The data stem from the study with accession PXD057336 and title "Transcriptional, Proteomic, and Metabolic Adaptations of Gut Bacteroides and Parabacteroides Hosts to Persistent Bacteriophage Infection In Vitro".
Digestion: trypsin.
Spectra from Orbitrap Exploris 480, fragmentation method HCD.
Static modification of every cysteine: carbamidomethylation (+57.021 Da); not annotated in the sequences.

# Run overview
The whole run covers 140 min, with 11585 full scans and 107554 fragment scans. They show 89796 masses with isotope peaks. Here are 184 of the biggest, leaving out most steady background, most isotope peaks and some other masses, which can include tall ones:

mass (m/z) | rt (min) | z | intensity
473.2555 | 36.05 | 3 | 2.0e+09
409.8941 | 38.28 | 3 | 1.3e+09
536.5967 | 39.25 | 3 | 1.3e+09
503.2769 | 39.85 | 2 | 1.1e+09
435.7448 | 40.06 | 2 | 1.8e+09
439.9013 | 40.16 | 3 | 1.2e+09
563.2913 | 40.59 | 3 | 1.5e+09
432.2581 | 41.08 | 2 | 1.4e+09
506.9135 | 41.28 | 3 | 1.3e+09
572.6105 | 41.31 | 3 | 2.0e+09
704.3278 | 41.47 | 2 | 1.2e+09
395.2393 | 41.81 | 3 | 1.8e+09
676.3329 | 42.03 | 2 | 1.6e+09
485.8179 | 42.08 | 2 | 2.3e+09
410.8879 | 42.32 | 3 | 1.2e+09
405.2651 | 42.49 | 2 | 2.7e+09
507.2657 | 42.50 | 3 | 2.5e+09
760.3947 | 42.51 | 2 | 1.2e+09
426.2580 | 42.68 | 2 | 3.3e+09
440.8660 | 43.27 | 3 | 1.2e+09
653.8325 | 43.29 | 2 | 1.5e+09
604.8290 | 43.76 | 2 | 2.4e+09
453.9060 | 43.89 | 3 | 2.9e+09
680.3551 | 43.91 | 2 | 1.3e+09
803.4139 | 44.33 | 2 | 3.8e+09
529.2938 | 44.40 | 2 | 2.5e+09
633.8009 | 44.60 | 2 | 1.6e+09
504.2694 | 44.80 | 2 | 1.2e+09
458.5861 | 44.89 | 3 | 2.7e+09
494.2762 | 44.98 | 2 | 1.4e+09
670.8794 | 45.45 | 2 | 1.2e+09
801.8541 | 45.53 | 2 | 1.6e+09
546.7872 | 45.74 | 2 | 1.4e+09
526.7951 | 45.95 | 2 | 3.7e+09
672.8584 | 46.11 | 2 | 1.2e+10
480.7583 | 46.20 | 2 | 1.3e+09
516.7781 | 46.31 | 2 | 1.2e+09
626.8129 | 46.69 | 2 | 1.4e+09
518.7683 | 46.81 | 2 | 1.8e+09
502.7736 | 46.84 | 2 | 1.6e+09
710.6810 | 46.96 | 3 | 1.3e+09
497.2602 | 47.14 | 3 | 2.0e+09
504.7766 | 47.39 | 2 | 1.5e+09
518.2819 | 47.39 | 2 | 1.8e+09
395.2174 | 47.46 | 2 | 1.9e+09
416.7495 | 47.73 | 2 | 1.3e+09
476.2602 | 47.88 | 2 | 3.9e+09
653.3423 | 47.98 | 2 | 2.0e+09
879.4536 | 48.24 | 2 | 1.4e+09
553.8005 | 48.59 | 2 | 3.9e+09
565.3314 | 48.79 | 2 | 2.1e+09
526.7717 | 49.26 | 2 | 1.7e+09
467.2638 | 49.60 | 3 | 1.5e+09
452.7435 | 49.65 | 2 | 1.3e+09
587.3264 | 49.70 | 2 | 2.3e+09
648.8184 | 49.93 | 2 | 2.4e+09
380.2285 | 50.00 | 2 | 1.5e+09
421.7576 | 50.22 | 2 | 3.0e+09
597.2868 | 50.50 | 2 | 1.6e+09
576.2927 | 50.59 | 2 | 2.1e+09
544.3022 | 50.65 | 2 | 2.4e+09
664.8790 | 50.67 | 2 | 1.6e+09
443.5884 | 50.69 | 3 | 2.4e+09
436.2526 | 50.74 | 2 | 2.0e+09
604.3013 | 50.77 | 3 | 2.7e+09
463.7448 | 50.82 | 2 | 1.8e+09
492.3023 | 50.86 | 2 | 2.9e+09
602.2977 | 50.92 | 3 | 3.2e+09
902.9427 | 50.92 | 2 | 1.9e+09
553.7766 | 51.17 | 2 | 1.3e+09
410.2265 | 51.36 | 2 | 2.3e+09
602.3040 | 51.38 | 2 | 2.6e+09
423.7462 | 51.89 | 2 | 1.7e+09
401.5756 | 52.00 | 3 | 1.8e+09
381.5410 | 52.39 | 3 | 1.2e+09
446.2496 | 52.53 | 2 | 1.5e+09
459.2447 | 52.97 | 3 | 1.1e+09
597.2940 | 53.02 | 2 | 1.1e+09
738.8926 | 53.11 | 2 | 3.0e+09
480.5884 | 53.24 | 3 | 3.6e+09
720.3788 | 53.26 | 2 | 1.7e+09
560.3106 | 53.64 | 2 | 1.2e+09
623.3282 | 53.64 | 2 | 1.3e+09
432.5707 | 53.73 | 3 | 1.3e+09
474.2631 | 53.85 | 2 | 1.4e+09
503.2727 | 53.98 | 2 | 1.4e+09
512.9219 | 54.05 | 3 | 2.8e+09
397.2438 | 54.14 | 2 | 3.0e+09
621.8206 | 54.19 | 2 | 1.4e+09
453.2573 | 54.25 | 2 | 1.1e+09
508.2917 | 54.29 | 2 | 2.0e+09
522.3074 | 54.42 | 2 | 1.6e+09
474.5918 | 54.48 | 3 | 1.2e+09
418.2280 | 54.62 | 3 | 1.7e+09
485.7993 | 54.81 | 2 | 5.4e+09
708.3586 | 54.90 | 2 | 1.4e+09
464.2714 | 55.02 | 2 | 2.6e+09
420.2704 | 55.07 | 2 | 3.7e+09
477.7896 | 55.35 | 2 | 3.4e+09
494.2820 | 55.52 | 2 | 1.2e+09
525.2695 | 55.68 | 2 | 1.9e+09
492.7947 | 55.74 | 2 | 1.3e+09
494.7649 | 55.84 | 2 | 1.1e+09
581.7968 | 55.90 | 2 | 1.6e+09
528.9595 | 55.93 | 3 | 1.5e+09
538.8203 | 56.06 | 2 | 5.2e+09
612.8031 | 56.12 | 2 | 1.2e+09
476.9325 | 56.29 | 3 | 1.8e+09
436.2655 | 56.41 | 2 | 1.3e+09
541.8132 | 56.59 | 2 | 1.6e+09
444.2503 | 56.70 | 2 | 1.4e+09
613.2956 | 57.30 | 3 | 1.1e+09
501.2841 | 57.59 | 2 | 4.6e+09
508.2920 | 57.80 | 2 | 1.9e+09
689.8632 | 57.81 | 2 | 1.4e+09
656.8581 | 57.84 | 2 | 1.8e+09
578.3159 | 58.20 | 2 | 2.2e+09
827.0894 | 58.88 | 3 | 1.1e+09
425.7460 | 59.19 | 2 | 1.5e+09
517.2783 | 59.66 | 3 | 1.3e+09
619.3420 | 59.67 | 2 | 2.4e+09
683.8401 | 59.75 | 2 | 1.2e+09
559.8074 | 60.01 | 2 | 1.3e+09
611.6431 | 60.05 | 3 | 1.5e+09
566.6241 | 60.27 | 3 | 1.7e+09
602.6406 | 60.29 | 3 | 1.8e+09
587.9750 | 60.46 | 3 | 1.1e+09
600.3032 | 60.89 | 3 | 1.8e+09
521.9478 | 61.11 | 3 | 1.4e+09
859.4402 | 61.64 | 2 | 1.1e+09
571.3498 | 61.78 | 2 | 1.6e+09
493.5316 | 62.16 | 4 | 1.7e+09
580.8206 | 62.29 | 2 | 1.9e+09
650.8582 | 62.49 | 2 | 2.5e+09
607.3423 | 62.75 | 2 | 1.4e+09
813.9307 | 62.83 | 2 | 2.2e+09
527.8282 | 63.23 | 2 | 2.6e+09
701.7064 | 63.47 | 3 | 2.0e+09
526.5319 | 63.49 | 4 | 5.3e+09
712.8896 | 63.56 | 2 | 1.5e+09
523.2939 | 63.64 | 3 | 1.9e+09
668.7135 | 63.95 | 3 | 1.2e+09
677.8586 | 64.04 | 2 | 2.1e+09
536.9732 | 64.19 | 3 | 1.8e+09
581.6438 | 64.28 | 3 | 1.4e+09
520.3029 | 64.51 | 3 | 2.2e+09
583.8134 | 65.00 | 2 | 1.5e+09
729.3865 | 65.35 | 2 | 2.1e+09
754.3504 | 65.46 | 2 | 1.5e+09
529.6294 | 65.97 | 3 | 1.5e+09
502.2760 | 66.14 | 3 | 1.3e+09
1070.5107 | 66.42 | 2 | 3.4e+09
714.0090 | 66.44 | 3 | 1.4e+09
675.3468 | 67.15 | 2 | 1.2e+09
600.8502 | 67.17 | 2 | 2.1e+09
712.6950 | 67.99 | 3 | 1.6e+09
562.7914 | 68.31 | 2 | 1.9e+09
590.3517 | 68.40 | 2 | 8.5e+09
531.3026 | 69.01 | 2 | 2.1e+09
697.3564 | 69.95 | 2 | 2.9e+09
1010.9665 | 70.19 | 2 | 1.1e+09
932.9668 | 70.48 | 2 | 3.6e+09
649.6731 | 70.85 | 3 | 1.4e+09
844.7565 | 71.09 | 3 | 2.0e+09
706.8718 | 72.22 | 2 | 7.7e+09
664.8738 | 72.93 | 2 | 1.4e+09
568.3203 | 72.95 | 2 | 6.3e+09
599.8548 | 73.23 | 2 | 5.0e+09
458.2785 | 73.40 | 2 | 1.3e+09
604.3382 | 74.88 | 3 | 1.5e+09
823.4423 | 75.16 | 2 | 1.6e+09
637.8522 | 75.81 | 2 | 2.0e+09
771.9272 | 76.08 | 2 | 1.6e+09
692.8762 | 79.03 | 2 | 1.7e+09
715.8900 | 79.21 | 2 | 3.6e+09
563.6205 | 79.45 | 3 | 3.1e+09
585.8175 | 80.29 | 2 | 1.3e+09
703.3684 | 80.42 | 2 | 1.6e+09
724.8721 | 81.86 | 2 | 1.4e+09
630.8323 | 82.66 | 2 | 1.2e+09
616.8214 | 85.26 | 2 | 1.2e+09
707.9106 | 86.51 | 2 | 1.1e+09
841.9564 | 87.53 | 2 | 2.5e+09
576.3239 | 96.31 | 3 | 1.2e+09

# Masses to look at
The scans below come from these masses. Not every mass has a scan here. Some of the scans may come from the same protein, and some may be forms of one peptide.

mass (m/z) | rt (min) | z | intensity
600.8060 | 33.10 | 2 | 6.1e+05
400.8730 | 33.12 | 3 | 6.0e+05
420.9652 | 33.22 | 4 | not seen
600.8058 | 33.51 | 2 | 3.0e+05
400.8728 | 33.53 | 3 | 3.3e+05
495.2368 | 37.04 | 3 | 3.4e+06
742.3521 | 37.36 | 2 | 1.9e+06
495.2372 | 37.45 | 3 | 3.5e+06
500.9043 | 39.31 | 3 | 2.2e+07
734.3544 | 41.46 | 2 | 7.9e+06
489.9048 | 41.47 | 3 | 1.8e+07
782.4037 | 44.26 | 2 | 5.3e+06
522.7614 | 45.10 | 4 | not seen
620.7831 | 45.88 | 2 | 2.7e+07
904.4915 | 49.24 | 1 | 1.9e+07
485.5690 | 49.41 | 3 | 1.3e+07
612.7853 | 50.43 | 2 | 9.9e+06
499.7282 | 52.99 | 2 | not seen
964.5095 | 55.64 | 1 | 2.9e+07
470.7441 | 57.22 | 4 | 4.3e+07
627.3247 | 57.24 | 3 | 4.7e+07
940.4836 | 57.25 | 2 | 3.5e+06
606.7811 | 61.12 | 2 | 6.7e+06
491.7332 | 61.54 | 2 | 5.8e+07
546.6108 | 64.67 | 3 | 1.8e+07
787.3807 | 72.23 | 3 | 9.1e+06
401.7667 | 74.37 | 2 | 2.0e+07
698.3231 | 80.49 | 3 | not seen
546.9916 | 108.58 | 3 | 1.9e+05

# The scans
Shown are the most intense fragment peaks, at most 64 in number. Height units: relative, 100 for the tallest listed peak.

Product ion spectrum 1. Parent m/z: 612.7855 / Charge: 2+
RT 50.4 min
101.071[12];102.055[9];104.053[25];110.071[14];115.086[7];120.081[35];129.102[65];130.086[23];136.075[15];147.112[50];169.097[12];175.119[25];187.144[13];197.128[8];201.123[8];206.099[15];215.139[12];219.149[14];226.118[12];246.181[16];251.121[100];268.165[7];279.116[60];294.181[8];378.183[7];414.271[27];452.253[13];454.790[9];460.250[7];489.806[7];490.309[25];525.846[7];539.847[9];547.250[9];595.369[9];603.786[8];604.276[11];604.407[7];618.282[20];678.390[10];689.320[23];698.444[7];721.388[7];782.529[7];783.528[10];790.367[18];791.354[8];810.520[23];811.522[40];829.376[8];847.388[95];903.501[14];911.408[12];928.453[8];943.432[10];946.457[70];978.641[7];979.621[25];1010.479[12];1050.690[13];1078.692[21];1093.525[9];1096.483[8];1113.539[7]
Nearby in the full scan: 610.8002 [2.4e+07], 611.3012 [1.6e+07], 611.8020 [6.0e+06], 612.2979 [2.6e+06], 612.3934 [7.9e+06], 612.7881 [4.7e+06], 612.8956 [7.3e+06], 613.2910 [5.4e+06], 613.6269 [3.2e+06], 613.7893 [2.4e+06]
Annotated peaks: a2+ = 251.121, y8+ = 847.388, y9+ = 946.457, b2+ = 279.116, imm F = 120.081, y1+ = 175.119, imm M = 104.053, y6+ = 689.320, y5+ = 618.282, y7+ = 790.367, imm Q = 101.071, p-NH3++ = 604.276, y10+ = 1093.525, y4+ = 547.250, imm E = 102.055, p-H2O++ = 603.786, y9-H2O+ = 928.453, y8-H2O+ = 829.376, b3+ = 378.183
ID: MFVGTAAQEDR (very high, 99%)
From: Phosphoserine aminotransferase (serC, A0A139L7C4, Bacteroides intestinalis)

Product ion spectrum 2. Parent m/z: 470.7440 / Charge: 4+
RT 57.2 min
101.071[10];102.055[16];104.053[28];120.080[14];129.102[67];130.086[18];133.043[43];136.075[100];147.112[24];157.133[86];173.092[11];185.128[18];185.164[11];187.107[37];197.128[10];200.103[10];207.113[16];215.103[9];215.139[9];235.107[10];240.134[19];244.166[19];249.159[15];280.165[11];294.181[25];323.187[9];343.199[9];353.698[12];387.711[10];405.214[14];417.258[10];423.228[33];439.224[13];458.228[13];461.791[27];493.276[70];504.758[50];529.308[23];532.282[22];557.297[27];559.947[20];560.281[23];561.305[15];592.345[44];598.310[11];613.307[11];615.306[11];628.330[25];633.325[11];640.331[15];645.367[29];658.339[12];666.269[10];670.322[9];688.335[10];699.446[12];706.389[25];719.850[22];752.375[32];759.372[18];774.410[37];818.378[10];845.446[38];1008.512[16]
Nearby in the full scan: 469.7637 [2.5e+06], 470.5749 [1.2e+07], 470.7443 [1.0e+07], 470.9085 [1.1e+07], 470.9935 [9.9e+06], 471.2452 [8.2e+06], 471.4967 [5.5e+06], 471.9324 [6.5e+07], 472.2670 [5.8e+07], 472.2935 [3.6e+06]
Annotated peaks: imm Y = 136.075, a2+ = 157.133, y1-H2O+ = 129.102, y8++ = 504.758, y7+ = 845.446, y6+ = 774.410, y7++ = 423.228, y5+ = 645.367, imm M = 104.053, b6+ = 628.330, y1+ = 147.112, y4+ = 532.282, y12++ = 719.850, b2+ = 185.128, b7+ = 759.372, y1-NH3+ = 130.086, y8+ = 1008.512, int(YA-CO) = 207.113, imm E = 102.055, y9++ = 561.305, int(YA) = 235.107, y3+ = 417.258, y6++ = 387.711, y5++ = 323.187
ID: AIEKADMLYAEIDRNK (very high, 99%)
From: Phosphoserine aminotransferase (serC, A0A139L7C4, Bacteroides intestinalis)
Probable co-eluting peptide: DVKDVTCVAQFK (3+), giving b2+ = 215.103, y2+ = 294.181, b3+ = 343.199, b4+ = 458.228, y4+ = 493.276, y5+ = 592.345, b6+ = 658.339, y6+ = 752.375

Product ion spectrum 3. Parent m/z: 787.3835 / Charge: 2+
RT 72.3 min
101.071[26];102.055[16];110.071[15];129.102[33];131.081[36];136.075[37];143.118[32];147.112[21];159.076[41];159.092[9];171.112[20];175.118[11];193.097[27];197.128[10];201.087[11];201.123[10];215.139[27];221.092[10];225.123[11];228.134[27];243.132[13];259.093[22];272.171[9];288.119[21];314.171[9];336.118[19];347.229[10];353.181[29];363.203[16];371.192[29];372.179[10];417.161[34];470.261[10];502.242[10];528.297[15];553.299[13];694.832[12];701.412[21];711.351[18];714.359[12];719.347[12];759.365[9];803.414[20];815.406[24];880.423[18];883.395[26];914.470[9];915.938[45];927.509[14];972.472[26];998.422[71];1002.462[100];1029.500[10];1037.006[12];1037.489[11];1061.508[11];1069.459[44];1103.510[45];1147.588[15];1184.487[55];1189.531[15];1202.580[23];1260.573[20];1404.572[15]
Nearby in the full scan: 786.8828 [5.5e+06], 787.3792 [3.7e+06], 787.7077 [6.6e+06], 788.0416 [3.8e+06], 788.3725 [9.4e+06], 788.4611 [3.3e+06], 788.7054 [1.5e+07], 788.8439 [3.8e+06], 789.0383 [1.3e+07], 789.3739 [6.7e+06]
Annotated peaks: y10+ = 1002.462, y11+ = 1103.510, b3+ = 371.192, b3-H2O+ = 353.181, a2+ = 215.139, imm Q = 101.071, y12+ = 1202.580, a1+ = 102.055, b5-H2O+ = 553.299, b2+ = 243.132, y7+ = 719.347, y1+ = 175.118, b2-H2O+ = 225.123, b4+ = 470.261
ID: ELQVTPADAFGGPDR picked at isotope +1 (high, 90%)
From: Glycosyltransferase (DWW10_01140, A0A412YLC2, Bacteroides intestinalis)

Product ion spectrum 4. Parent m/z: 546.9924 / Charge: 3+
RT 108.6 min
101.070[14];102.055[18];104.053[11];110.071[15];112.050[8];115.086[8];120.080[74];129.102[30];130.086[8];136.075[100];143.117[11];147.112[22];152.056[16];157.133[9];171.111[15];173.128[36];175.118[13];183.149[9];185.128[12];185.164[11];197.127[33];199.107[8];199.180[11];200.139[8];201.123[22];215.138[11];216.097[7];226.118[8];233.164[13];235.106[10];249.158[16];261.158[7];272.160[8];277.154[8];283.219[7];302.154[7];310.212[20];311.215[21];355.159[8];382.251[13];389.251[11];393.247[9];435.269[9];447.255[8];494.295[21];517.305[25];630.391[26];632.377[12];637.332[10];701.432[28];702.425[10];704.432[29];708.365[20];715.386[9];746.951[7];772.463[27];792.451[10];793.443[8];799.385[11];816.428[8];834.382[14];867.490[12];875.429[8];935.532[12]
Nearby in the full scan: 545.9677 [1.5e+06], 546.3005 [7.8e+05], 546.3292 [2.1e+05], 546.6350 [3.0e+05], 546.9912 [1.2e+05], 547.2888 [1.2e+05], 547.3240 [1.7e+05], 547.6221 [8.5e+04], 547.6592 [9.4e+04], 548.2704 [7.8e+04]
Annotated peaks: imm Y = 136.075, b7+ = 704.432, y6+ = 701.432, y7+ = 772.463, y5+ = 630.391, y4+ = 517.305, b5+ = 494.295, int(VPI) = 310.212, a2+ = 171.111, imm Q = 101.070, y1+ = 175.118, b8+ = 867.490, y8+ = 935.532, y3+ = 389.251, int(PPVV) = 393.247, b2+ = 199.107
ID: TPPVVPIYAALQTLR (very high, 99%)
From: Phosphoserine aminotransferase (serC, A0A139L7C4, Bacteroides intestinalis)

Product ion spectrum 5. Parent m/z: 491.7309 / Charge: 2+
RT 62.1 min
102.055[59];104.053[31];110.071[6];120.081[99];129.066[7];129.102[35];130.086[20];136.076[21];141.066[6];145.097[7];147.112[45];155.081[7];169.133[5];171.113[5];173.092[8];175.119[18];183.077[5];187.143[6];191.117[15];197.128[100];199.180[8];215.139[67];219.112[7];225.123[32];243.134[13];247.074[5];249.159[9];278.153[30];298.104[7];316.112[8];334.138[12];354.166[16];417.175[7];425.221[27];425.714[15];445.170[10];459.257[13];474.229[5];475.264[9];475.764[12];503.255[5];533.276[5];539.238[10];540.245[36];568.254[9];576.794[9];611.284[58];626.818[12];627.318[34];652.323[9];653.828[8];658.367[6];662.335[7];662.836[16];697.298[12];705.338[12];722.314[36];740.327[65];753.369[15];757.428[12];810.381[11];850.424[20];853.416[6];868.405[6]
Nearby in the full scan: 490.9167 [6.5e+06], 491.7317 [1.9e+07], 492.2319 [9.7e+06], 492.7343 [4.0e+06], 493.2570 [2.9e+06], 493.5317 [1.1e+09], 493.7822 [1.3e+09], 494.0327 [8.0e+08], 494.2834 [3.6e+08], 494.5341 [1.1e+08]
Annotated peaks: imm F = 120.081, a2+ = 215.139, y6+ = 740.327, a1+ = 102.055, y5+ = 611.284, y1+ = 147.112, y4+ = 540.245, y6-H2O+ = 722.314, y1-H2O+ = 129.102, b2-H2O+ = 225.123, imm M = 104.053, y2+ = 278.153, y3+ = 425.221, y1-NH3+ = 130.086, b3-H2O+ = 354.166, b2+ = 243.134, int(ADF) = 334.138, int(EAD) = 316.112, int(EAD-H2O) = 298.104, y7+ = 853.416
ID: ELEADFMK (very high, 99%)
From: Phosphoserine aminotransferase (serC, A0A139L7C4, Bacteroides intestinalis)

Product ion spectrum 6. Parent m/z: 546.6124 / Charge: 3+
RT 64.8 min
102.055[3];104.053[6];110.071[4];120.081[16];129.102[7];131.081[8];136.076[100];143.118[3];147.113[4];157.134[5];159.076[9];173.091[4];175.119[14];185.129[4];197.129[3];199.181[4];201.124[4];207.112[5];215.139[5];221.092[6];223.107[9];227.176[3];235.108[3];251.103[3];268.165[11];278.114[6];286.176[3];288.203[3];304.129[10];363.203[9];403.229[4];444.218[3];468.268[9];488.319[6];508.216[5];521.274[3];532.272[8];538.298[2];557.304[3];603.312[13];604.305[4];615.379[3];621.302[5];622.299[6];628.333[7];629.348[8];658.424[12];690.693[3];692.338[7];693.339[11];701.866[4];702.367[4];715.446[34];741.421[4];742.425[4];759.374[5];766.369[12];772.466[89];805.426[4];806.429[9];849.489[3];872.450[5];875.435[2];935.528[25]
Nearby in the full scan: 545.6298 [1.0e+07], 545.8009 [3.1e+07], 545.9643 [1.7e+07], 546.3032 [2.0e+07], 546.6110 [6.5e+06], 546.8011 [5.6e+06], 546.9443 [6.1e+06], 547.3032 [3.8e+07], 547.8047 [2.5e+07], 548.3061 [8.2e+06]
Relative to scan 2, this peptide measures about 242.13 Da lighter. Shared peaks include that scan's b2+, b6+ and b7+. Shifted by that mass: scan 2's y5+ to 403.229 (y3+ here), y6+ to 532.272 (y4+ here), y7+ to 603.312 (y5+ here), y8+ to 766.369 (y6+ here).
Annotated peaks: imm Y = 136.076, y1+ = 175.119, y5+ = 603.312, y6+ = 766.369, y4+ = 532.272, b6+ = 628.333, imm M = 104.053, b7+ = 759.374, b8+ = 872.450, a2+ = 157.134, y3+ = 403.229, b2+ = 185.129, a3+ = 286.176, imm E = 102.055
ID: AIEKADMLYAEIDR (very high, 99%)
From: Phosphoserine aminotransferase (serC, A0A139L7C4, Bacteroides intestinalis)
Probable co-eluting peptide: ASYGGIGSIIR (2+), giving b2+ = 159.076, y2+ = 288.203, y4+ = 488.319, y6+ = 658.424, y7+ = 715.446, y8+ = 772.466, y9+ = 935.528

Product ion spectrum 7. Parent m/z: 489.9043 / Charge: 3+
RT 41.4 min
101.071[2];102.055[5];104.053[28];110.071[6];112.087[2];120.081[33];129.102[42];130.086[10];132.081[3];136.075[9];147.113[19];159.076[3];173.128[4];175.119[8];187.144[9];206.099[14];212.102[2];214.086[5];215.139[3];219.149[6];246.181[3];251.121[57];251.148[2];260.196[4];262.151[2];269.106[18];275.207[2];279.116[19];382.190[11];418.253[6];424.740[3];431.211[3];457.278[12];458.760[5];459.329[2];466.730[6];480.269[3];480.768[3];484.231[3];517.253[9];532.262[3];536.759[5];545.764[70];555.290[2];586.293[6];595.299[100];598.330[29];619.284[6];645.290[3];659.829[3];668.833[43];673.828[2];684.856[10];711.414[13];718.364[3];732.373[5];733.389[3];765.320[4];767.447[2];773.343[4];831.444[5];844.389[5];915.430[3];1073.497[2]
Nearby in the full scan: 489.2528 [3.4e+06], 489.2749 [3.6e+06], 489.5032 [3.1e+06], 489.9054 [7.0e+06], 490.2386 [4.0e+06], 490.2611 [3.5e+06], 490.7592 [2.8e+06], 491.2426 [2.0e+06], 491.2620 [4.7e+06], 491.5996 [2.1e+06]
Annotated peaks: y11++ = 595.299, y10++ = 545.764, a2+ = 251.121, y12++ = 668.833, imm F = 120.081, imm M = 104.053, b2+ = 279.116, y9++ = 517.253, y1+ = 175.119, y3+ = 418.253, y11-H2O++ = 586.293, y8++ = 466.730, imm E = 102.055, y10-H2O++ = 536.759, y7-NH3+ = 844.389, int(GT) = 159.076, y7++ = 431.211, y5-NH3+ = 645.290, y8-NH3+ = 915.430, p-NH3+++ = 484.231, y12-H2O++ = 659.829, imm R-NH3 = 112.087, y10-NH3+ = 1073.497, imm Q = 101.071, y2+ = 262.151
ID: MFVGTAAQEDRSR (very high, 99%)
From: Phosphoserine aminotransferase (serC, A0A139L7C4, Bacteroides intestinalis)

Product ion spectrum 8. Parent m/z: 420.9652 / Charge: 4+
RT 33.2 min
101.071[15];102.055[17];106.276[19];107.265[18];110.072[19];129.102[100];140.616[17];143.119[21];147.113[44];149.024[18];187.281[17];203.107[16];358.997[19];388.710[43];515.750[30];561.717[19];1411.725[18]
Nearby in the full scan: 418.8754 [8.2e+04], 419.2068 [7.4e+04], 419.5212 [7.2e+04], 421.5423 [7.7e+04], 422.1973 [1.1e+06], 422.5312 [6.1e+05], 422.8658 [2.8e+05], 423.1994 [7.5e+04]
Annotated peaks: none
ID: unassigned

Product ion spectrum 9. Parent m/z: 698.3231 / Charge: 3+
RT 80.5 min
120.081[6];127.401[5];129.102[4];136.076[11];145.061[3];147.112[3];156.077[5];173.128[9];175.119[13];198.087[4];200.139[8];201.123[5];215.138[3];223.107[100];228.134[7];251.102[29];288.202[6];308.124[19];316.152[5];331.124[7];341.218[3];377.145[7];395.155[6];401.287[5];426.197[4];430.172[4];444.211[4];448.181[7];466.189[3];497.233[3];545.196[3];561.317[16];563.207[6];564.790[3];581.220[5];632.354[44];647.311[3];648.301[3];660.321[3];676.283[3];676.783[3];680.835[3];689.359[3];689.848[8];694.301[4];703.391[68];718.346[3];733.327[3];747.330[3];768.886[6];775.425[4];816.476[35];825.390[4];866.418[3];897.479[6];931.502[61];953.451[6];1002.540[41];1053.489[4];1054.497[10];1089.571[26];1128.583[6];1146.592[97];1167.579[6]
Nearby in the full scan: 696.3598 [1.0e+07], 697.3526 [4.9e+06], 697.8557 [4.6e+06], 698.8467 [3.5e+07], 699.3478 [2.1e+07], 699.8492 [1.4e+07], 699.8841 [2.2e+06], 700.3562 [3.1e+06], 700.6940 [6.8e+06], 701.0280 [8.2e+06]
Annotated peaks: imm F = 120.081, b3+ = 316.152, y1+ = 156.077, b4-H2O+ = 426.197, y13++ = 825.390, b4+ = 444.211, y10++ = 676.783, b5-H2O+ = 497.233, y11++ = 733.327
ID: ESVQALIDCM(+15.99)QEFEKLH (high, 90%)
From: Phosphoserine aminotransferase (serC, A0A139L7C4, Bacteroides intestinalis)
Probable co-eluting peptide: SYGSADLAACLLR (2+), giving y1+ = 175.119, b2+ = 251.102, y2+ = 288.202, b3+ = 308.124, b4+ = 395.155, y3+ = 401.287, y4+ = 561.317, b6+ = 581.220, y5+ = 632.354, y6+ = 703.391, y7+ = 816.476, y8+ = 931.502, y9+ = 1002.540, y10+ = 1089.571, y11+ = 1146.592

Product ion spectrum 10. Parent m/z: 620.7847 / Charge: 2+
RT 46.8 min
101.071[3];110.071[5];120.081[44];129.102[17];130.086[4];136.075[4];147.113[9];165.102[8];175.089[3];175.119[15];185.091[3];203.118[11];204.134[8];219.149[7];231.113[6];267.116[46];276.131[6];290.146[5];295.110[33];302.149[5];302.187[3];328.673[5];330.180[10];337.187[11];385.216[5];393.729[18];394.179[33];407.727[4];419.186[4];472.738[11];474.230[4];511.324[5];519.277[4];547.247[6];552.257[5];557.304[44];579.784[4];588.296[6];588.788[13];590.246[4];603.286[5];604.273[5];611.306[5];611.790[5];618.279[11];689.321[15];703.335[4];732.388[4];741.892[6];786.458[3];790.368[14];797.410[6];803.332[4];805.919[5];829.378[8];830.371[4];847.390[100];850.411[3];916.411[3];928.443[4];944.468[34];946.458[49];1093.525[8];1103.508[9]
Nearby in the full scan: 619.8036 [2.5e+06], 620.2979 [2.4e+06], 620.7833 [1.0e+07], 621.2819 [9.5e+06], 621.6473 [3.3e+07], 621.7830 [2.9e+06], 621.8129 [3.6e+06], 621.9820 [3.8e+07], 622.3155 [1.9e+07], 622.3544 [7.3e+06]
Compared with scan 1, the neutral mass is about 16.00 Da heavier. The peaks in common include that scan's y1+, y4+, y5+, y6+, y7+, y8+, y9+ and y10+. Moved by the same mass: that scan's b2+ to 295.110, b3+ to 394.179.
Annotated peaks: y8+ = 847.390, y9+ = 946.458, a2+ = 267.116, imm F = 120.081, b3+ = 394.179, b2+ = 295.110, y1+ = 175.119, y6+ = 689.321, y7+ = 790.368, p-CH4SO++ = 588.788, y5+ = 618.279, b3-CH4SO+ = 330.180, y10+ = 1093.525, y8-H2O+ = 829.378, b2-CH4SO+ = 231.113, y4+ = 547.247, y2+ = 290.146, y9-H2O+ = 928.443, y3+ = 419.186, imm Q = 101.071
ID: M(+15.99)FVGTAAQEDR (very high, 99%)
From: Phosphoserine aminotransferase (serC, A0A139L7C4, Bacteroides intestinalis)

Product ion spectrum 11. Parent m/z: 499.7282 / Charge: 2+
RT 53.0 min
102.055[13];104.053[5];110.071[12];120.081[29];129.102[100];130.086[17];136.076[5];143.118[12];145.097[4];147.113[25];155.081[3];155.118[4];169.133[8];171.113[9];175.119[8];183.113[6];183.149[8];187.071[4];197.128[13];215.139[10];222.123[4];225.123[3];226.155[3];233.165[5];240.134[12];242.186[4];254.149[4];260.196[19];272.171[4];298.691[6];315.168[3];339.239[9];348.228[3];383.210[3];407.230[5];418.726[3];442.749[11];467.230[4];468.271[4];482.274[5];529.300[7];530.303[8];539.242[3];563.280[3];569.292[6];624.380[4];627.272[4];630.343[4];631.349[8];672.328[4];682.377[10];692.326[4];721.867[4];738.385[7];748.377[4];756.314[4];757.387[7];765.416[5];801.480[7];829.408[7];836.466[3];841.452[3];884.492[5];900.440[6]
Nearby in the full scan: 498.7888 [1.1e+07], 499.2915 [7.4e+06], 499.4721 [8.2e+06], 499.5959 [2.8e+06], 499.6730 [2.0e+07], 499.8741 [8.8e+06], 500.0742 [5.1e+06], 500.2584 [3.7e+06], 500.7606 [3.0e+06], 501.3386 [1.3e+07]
Compared with scan 5, the neutral mass is about 15.99 Da heavier. Shared peaks include scan 5's y1+. Shifted by that mass: that scan's y5+ to 627.272, y6+ to 756.314.
Annotated peaks: y1-H2O+ = 129.102, imm F = 120.081, y1+ = 147.113, y1-NH3+ = 130.086, a1+ = 102.055, a2+ = 215.139, imm M = 104.053, y5+ = 627.272, y6-CH4SO+ = 692.326, y6+ = 756.314, b2-H2O+ = 225.123, y5-CH4SO+ = 563.280
ID: ELEADFM(+15.99)K (high, 90%)
From: Phosphoserine aminotransferase (serC, A0A139L7C4, Bacteroides intestinalis)

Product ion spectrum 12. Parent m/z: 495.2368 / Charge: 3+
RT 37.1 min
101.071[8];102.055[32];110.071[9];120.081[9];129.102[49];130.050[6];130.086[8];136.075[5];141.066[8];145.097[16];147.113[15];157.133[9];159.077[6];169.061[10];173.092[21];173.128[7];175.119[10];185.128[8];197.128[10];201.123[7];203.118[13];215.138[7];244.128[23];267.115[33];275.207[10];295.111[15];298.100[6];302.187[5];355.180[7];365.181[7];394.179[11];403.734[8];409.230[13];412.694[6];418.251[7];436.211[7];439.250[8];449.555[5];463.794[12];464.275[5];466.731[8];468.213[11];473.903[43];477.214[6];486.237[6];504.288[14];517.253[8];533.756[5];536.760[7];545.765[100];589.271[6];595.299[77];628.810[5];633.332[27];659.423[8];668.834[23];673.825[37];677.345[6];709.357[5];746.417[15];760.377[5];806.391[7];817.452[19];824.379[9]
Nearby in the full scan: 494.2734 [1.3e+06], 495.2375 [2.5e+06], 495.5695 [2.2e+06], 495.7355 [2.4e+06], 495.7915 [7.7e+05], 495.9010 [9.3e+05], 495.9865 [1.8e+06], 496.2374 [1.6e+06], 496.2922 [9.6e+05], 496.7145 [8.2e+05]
Compared with scan 7, this peptide measures about 16.00 Da heavier. Shared peaks include that scan's y1+, y3+, y8++, y9++, y10++, y11++ and y12++. Moved by the same mass: scan 7's b2+ to 295.111.
Annotated peaks: y10++ = 545.765, y11++ = 595.299, p-CH4SO+++ = 473.903, a2+ = 267.115, imm E = 102.055, int(TAA) = 244.128, y12++ = 668.834, b2+ = 295.111, b3+ = 394.179, y1+ = 175.119, imm F = 120.081, y9++ = 517.253, y8++ = 466.731, imm Q = 101.071, y10-H2O++ = 536.760, y3+ = 418.251
ID: M(+15.99)FVGTAAQEDRSR (very high, 99%)
From: Phosphoserine aminotransferase (serC, A0A139L7C4, Bacteroides intestinalis)

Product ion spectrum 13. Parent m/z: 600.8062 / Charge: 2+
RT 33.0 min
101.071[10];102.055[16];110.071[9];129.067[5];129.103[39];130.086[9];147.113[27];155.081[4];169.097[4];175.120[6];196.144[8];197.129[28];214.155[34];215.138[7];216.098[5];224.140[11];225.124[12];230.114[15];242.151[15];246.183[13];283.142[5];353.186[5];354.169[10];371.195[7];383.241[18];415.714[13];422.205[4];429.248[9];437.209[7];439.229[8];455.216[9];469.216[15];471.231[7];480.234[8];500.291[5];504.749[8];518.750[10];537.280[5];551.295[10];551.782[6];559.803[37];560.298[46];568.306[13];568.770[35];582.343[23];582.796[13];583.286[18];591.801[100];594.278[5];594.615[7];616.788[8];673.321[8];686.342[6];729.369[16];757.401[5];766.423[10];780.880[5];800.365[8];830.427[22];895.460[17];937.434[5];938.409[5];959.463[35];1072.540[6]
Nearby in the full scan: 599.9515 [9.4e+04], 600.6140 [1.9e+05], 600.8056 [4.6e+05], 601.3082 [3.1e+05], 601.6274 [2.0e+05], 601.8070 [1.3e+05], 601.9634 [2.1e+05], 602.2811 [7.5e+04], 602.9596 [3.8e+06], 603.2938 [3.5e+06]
Annotated peaks: p-H2O++ = 591.801, y1-H2O+ = 129.103, y8+ = 959.463, a2+ = 214.155, y1+ = 147.113, y5+ = 582.343, y7+ = 830.427, y3+ = 383.241, y8-CH4SO+ = 895.460, imm E = 102.055, y6+ = 729.369, b8-H2O++ = 469.216, b2+ = 242.151, y7++ = 415.714, y2+ = 246.183, b2-NH3+ = 225.124, b2-H2O+ = 224.140, b3-NH3+ = 354.169, b9-H2O++ = 518.750, a1+ = 101.071, y7-CH4SO+ = 766.423, y1-NH3+ = 130.086, imm H = 110.071, b4-NH3+ = 455.216, b7-H2O+ = 800.365, y8++ = 480.234, y8-H2O++ = 471.231, b3+ = 371.195, y9+ = 1072.540, b8-H2O+ = 937.434, b3-H2O+ = 353.186, b8-NH3+ = 938.409
ID: QLETM(+15.99)AQHVK (very high, 99%)
From: histidine kinase (tmoS_5, A0A6N2TTK8, Bacteroides intestinalis)

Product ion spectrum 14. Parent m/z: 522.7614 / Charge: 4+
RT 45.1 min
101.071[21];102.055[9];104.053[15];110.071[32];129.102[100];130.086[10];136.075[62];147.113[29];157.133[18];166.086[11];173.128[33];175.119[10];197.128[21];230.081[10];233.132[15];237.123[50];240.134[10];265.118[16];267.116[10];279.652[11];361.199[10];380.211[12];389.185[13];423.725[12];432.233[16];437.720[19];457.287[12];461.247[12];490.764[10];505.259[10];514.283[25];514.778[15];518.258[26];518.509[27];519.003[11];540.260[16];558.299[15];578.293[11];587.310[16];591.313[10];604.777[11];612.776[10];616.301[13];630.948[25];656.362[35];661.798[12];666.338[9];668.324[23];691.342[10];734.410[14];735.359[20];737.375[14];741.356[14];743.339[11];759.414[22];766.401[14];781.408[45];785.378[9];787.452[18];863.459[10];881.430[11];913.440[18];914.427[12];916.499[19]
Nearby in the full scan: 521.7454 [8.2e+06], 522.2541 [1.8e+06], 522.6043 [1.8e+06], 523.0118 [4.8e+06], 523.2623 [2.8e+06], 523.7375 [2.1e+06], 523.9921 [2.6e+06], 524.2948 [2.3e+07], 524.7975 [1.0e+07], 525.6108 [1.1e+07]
Annotated peaks: imm Y = 136.075, imm H = 110.071, p-NH3++++ = 518.509, p-H2O++++ = 518.258, a1+ = 101.071, y9+ = 913.440, y14+++ = 540.260, y5+ = 558.299, y13++ = 741.356, y16+++ = 616.301, y4+ = 461.247, y5++ = 279.652, y11++ = 578.293, y1+ = 175.119
ID: QLDIHYYNKPNSGPGQTR (high, 90%)
From: Glycosyltransferase (DWW10_01140, A0A412YLC2, Bacteroides intestinalis)

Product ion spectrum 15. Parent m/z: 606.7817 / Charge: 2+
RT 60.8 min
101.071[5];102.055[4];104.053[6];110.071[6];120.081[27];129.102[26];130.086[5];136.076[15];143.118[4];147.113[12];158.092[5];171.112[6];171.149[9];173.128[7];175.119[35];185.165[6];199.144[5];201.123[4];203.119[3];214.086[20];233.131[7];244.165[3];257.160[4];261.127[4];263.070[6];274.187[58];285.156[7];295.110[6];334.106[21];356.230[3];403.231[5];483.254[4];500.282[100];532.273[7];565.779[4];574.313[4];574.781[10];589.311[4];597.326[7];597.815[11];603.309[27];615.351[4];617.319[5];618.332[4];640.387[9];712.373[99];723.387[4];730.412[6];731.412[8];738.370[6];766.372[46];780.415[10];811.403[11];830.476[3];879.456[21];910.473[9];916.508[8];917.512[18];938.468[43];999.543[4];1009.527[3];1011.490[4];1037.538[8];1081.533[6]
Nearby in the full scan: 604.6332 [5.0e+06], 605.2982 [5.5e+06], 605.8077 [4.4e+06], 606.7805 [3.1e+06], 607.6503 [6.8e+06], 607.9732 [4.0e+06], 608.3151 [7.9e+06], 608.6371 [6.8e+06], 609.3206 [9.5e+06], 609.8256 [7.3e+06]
Compared with scan 6, the neutral mass is about 425.27 Da lighter. The peaks in common include that scan's y1+, y3+, y4+, y5+ and y6+. Shifted by that mass: scan 6's b7+ to 334.106 (b3+ here).
Annotated peaks: y6+ = 766.372, y1+ = 175.119, y5+ = 603.309, b3+ = 334.106, y7+ = 879.456, imm Y = 136.076, p-CH4SO++ = 574.781, y4+ = 532.273, imm M = 104.053, y3+ = 403.231, y1-NH3+ = 158.092, imm E = 102.055
ID: ADM(+15.99)LYAEIDR (very high, 99%)
From: Phosphoserine aminotransferase (serC, A0A139L7C4, Bacteroides intestinalis)

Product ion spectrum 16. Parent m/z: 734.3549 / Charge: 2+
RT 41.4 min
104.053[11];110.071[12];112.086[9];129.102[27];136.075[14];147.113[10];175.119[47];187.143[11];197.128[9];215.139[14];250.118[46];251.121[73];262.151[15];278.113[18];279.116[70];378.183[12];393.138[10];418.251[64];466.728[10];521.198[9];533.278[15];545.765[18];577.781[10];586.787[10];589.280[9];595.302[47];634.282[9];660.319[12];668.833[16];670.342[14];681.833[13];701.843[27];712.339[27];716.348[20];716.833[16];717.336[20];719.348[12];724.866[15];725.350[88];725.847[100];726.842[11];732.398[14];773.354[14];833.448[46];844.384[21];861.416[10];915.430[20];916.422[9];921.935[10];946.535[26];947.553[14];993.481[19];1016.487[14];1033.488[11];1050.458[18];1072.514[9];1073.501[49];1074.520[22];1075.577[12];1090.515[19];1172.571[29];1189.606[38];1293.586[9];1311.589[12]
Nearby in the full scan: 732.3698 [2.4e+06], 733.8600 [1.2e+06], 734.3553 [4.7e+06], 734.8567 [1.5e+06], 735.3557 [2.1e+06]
The same neutral mass as scan 7, in a different charge state and at about the same time. Shared peaks include that scan's b2+, y1+, y2+, y3+, y8++, y10++, y11++ and y12++.
Annotated peaks: p-NH3++ = 725.847, p-H2O++ = 725.350, a2+ = 251.121, b2+ = 279.116, y3+ = 418.251, y10-NH3+ = 1073.501, y11++ = 595.302, y1+ = 175.119, y11-NH3+ = 1172.571, y7-NH3+ = 844.384, y8-NH3+ = 915.430, y10+ = 1090.515, y10++ = 545.765, b10+ = 1050.458, y12++ = 668.833, y4+ = 533.278, y2+ = 262.151, y6-NH3+ = 773.354, b7-H2O+ = 660.319, b3+ = 378.183, imm M = 104.053, y8++ = 466.728, y7+ = 861.416, y11-NH3++ = 586.787, b6-H2O+ = 589.280, imm R-NH3 = 112.086, b12+ = 1293.586, y10-H2O+ = 1072.514
ID: MFVGTAAQEDRSR (very high, 99%)
From: Phosphoserine aminotransferase (serC, A0A139L7C4, Bacteroides intestinalis)

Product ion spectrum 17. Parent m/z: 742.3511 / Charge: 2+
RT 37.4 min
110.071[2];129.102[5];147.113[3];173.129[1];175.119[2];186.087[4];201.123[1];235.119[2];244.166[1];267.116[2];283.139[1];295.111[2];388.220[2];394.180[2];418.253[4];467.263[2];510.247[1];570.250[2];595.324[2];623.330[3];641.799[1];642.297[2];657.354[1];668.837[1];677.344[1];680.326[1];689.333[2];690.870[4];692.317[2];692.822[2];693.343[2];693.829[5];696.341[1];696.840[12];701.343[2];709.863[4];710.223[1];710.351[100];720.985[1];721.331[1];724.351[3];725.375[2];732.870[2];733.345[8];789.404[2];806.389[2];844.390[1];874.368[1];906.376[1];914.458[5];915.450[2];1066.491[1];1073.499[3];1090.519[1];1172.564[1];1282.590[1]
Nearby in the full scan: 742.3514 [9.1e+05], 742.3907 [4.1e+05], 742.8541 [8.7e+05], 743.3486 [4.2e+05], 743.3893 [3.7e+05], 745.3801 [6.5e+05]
The same neutral mass as scan 12, in a different charge state and at about the same time. Shared peaks include scan 12's b2+, b3+, y1+, y3+ and y12++.
Annotated peaks: p-CH4SO++ = 710.351, p-H2O++ = 733.345, y3+ = 418.253, y10-NH3+ = 1073.499, b3+ = 394.180, y1+ = 175.119, a2+ = 267.116, b2+ = 295.111, y7-NH3+ = 844.390, y11-NH3+ = 1172.564, y12++ = 668.837, y10+ = 1090.519
ID: M(+15.99)FVGTAAQEDRSR (high, 90%)
From: Phosphoserine aminotransferase (serC, A0A139L7C4, Bacteroides intestinalis)

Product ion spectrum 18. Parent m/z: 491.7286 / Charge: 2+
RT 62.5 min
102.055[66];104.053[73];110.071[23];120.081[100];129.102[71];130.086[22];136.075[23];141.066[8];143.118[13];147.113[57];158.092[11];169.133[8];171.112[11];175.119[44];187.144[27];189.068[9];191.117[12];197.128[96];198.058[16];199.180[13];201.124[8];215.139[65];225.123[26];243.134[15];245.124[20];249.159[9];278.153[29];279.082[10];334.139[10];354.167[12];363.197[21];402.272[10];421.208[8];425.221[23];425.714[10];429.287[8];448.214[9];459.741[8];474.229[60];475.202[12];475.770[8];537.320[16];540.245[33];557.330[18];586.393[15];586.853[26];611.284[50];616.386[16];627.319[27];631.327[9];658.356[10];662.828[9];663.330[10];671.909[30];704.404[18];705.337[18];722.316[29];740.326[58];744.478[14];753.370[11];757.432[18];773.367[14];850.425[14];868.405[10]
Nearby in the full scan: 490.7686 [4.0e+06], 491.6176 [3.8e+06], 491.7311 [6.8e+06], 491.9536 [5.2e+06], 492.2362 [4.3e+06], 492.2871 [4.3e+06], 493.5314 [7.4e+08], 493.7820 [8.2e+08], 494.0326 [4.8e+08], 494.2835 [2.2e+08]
The same precursor as scan 5 and at about the same time. Shared peaks include that scan's b2+, y1+, y2+, y3+, y4+, y5+ and y6+.
Annotated peaks: imm F = 120.081, imm M = 104.053, y1-H2O+ = 129.102, a1+ = 102.055, a2+ = 215.139, y6+ = 740.326, y1+ = 147.113, y5+ = 611.284, y4+ = 540.245, y6-H2O+ = 722.316, y2+ = 278.153, b2-H2O+ = 225.123, y3+ = 425.221, y1-NH3+ = 130.086, b2+ = 243.134, b3-H2O+ = 354.167, int(ADF) = 334.139
ID: ELEADFMK (very high, 99%)
From: Phosphoserine aminotransferase (serC, A0A139L7C4, Bacteroides intestinalis)

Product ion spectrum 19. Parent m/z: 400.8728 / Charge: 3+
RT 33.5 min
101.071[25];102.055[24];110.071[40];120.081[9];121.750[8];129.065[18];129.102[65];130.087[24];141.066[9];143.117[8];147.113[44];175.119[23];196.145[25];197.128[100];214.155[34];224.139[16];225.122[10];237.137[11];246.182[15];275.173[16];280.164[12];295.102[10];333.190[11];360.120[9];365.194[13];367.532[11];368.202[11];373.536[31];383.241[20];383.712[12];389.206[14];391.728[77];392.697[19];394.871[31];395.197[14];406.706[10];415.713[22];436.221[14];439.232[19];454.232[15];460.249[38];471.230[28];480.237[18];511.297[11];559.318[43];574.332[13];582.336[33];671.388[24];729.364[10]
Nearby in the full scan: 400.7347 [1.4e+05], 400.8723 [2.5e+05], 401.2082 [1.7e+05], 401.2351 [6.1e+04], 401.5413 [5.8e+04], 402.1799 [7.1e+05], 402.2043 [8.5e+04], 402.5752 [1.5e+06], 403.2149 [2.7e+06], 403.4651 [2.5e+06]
Same neutral mass as scan 13, in a different charge state and at about the same time. Shared peaks include that scan's y1+, y2+, y3+, y5+, y6+, y7++ and y8++.
Annotated peaks: y1-H2O+ = 129.102, y1+ = 147.113, imm H = 110.071, a2+ = 214.155, y5+ = 582.336, p-H2O+++ = 394.871, y8-H2O++ = 471.230, a1+ = 101.071, imm E = 102.055, y1-NH3+ = 130.087, y7++ = 415.713, y3+ = 383.241, y8++ = 480.237, b2-H2O+ = 224.139, y2+ = 246.182, b4-H2O+ = 454.232, p-NH3+++ = 395.197, y6++ = 365.194, y7-CH4SO++ = 383.712, y6-CH4SO++ = 333.190, y4+ = 511.297, y7-H2O++ = 406.706, y6+ = 729.364, b2-NH3+ = 225.122
ID: QLETM(+15.99)AQHVK (very high, 99%)
From: histidine kinase (tmoS_5, A0A6N2TTK8, Bacteroides intestinalis)

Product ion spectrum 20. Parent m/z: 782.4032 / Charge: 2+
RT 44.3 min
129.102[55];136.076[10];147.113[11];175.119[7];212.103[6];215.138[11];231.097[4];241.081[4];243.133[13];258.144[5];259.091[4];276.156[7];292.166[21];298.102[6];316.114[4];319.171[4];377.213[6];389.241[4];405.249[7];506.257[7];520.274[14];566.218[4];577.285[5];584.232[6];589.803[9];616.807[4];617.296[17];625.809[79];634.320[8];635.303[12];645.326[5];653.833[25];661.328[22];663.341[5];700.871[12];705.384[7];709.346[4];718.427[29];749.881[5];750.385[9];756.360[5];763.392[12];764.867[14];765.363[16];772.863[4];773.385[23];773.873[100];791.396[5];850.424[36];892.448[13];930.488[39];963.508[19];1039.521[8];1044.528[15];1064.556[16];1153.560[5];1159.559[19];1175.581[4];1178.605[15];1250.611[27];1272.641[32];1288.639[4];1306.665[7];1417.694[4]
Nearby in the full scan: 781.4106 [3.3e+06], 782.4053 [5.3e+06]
Annotated peaks: y1-H2O+ = 129.102, y8+ = 930.488, y11+ = 1272.641, b2+ = 292.166, y10+ = 1159.559, b5-NH3+ = 617.296, y9+ = 1044.528, b4+ = 520.274, y12++ = 700.871, y1+ = 147.113, imm Y = 136.076, b5+ = 634.320, y6+ = 705.384, y2+ = 276.156, b3+ = 405.249, y2-H2O+ = 258.144, b12++ = 709.346, b11+ = 1288.639, b12+ = 1417.694, b10+ = 1175.581, y3+ = 389.241
ID: YKLDNPQSTQLEK (very high, 99%)
From: histidine kinase (tmoS_5, A0A6N2TTK8, Bacteroides intestinalis)

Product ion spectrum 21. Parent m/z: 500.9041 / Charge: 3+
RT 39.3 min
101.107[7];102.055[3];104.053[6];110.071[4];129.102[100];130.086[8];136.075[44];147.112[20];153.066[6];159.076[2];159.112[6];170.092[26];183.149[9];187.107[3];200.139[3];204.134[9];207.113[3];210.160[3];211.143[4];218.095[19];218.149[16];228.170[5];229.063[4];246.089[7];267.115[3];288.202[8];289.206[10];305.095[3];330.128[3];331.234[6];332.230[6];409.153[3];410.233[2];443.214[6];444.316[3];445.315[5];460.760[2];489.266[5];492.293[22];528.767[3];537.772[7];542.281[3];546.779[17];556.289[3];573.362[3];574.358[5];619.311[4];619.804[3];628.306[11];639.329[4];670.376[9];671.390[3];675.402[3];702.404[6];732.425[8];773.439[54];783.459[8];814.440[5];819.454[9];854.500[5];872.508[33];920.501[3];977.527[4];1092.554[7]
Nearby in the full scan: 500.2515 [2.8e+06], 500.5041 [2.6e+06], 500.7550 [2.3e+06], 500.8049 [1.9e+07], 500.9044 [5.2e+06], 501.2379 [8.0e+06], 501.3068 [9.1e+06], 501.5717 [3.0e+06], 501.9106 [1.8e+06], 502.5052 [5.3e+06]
Annotated peaks: none
ID: no confident match
Several fragments fit a peptide of similar m/z: KVAEEIIAK (2+), giving y1+ = 147.112, y2+ = 218.149, b2+ = 228.170, y3+ = 331.234, y4+ = 444.316, y5+ = 573.362, b6+ = 670.376, y6+ = 702.404, y7+ = 773.439, b7+ = 783.459, b8+ = 854.500, y8+ = 872.508

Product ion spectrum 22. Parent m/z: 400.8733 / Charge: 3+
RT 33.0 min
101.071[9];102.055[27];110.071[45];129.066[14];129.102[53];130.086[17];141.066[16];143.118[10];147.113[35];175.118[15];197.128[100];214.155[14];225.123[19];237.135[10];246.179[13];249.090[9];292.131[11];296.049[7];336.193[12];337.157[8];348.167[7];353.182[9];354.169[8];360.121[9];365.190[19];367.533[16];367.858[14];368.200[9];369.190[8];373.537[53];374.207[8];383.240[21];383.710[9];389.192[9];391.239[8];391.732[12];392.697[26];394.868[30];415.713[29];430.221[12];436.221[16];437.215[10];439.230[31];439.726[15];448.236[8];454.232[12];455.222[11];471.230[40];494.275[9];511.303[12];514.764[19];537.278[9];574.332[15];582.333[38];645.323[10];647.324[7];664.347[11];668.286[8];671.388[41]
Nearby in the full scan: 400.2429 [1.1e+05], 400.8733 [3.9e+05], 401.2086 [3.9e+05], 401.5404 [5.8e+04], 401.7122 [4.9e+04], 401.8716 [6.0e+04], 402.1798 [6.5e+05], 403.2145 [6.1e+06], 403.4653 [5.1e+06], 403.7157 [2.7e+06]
The same neutral mass as scan 13, in a different charge state and at about the same time. The peaks in common include that scan's y1+, y2+, y3+, y5+ and y7++.
Annotated peaks: y1-H2O+ = 129.102, imm H = 110.071, y8-H2O++ = 471.230, y5+ = 582.333, y1+ = 147.113, p-H2O+++ = 394.868, y7++ = 415.713, imm E = 102.055, y3+ = 383.240, b2-NH3+ = 225.123, y6++ = 365.190, y1-NH3+ = 130.086, a2+ = 214.155, y2+ = 246.179, y4+ = 511.303, b4-H2O+ = 454.232, y4-NH3+ = 494.275, a1+ = 101.071, b3-H2O+ = 353.182, b3-NH3+ = 354.169
ID: QLETM(+15.99)AQHVK (very high, 99%)
From: histidine kinase (tmoS_5, A0A6N2TTK8, Bacteroides intestinalis)

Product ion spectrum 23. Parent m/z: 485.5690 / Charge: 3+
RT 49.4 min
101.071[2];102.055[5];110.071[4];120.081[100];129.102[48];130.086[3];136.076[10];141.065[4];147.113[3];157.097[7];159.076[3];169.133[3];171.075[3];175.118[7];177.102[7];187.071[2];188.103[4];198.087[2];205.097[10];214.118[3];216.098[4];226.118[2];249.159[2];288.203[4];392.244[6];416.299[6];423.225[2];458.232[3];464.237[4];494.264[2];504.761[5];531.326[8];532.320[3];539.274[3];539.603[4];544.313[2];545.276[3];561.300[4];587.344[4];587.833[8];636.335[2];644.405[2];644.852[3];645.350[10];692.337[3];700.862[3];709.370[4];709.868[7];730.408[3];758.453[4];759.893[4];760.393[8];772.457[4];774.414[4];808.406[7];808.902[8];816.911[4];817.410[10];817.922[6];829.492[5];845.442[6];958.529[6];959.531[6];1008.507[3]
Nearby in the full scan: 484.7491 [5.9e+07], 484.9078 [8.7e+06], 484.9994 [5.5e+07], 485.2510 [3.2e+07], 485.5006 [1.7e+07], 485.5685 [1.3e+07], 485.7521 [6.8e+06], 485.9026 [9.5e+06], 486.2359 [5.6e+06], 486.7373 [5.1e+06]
Compared with scan 15, the neutral mass is about 242.14 Da heavier. Shifted by that mass: that scan's y4+ to 774.414 (y6+ here), y5+ to 845.442 (y7+ here), y6+ to 1008.507 (y8+ here).
Annotated peaks: y1-H2O+ = 129.102, imm Y = 136.076, y7+ = 845.442, imm E = 102.055, y8++ = 504.761, y9++ = 561.300, y6+ = 774.414, p-CH4SO+++ = 464.237, y1+ = 147.113, a2+ = 159.076, y11++ = 692.337, y1-NH3+ = 130.086, y8+ = 1008.507, b2+ = 187.071, y7++ = 423.225
ID: ADM(+15.99)LYAEIDRNK (high, 90%)
From: Phosphoserine aminotransferase (serC, A0A139L7C4, Bacteroides intestinalis)
Probable co-eluting peptide: FGVNTEDSKEANIDKLR (4+), giving y1+ = 175.118, b2+ = 205.097, y2+ = 288.203, y3+ = 416.299, y4+ = 531.326, y5+ = 644.405, y6+ = 758.453, y7+ = 829.492, y8+ = 958.529

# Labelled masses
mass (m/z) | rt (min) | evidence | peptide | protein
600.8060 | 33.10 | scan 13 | QLETM(+15.99)AQHVK | histidine kinase (A0A6N2TTK8)
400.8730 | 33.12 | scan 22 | QLETM(+15.99)AQHVK | histidine kinase (A0A6N2TTK8)
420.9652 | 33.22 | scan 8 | not assigned | -
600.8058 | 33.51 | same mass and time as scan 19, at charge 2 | QLETM(+15.99)AQHVK | histidine kinase (A0A6N2TTK8)
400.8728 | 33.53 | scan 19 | QLETM(+15.99)AQHVK | histidine kinase (A0A6N2TTK8)
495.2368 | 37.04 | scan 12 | M(+15.99)FVGTAAQEDRSR | serC
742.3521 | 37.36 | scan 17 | M(+15.99)FVGTAAQEDRSR | serC
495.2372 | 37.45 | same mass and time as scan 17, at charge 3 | M(+15.99)FVGTAAQEDRSR | serC
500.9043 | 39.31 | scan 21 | not assigned | -
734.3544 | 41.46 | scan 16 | MFVGTAAQEDRSR | serC
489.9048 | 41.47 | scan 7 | MFVGTAAQEDRSR | serC
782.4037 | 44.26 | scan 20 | YKLDNPQSTQLEK | histidine kinase (A0A6N2TTK8)
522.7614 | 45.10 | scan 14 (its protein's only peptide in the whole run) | QLDIHYYNKPNSGPGQTR | Glycosyltransferase (A0A412YLC2) (rests on one peptide)
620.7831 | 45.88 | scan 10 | M(+15.99)FVGTAAQEDR | serC
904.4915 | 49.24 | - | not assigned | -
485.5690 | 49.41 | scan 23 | ADM(+15.99)LYAEIDRNK | serC
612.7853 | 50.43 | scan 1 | MFVGTAAQEDR | serC
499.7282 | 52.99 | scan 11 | ELEADFM(+15.99)K | serC
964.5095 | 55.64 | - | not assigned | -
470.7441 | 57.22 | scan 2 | AIEKADMLYAEIDRNK | serC
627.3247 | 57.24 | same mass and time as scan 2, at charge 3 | AIEKADMLYAEIDRNK | serC
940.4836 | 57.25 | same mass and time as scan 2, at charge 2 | AIEKADMLYAEIDRNK | serC
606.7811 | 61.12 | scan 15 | ADM(+15.99)LYAEIDR | serC
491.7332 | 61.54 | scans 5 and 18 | ELEADFMK | serC
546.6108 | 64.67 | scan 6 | AIEKADMLYAEIDR | serC
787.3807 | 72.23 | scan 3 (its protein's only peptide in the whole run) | ELQVTPADAFGGPDR picked at isotope +1 | Glycosyltransferase (A0A412YLC2) (rests on one peptide)
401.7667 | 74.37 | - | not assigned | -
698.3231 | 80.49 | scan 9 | ESVQALIDCM(+15.99)QEFEKLH | serC
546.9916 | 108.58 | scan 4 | TPPVVPIYAALQTLR | serC

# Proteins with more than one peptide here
- Scans 1, 2, 4, 5, 6, 7, 9, 10, 11, 12, 15, 16, 17, 18 and 23: 9 peptides of Phosphoserine aminotransferase (serC, A0A139L7C4, Bacteroides intestinalis). These scans cover residues 232-246, 261-289, 302-309 and 339-355 of its 355 residues.
- Scans 3 and 14: 2 peptides of Glycosyltransferase (DWW10_01140, A0A412YLC2, Bacteroides intestinalis). These scans cover residues 54-71 and 103-117 of its 329 residues.
- Scans 13, 19, 20 and 22: 2 peptides of histidine kinase (tmoS_5, A0A6N2TTK8, Bacteroides intestinalis). These scans cover residues 553-565 and 863-872 of its 1391 residues.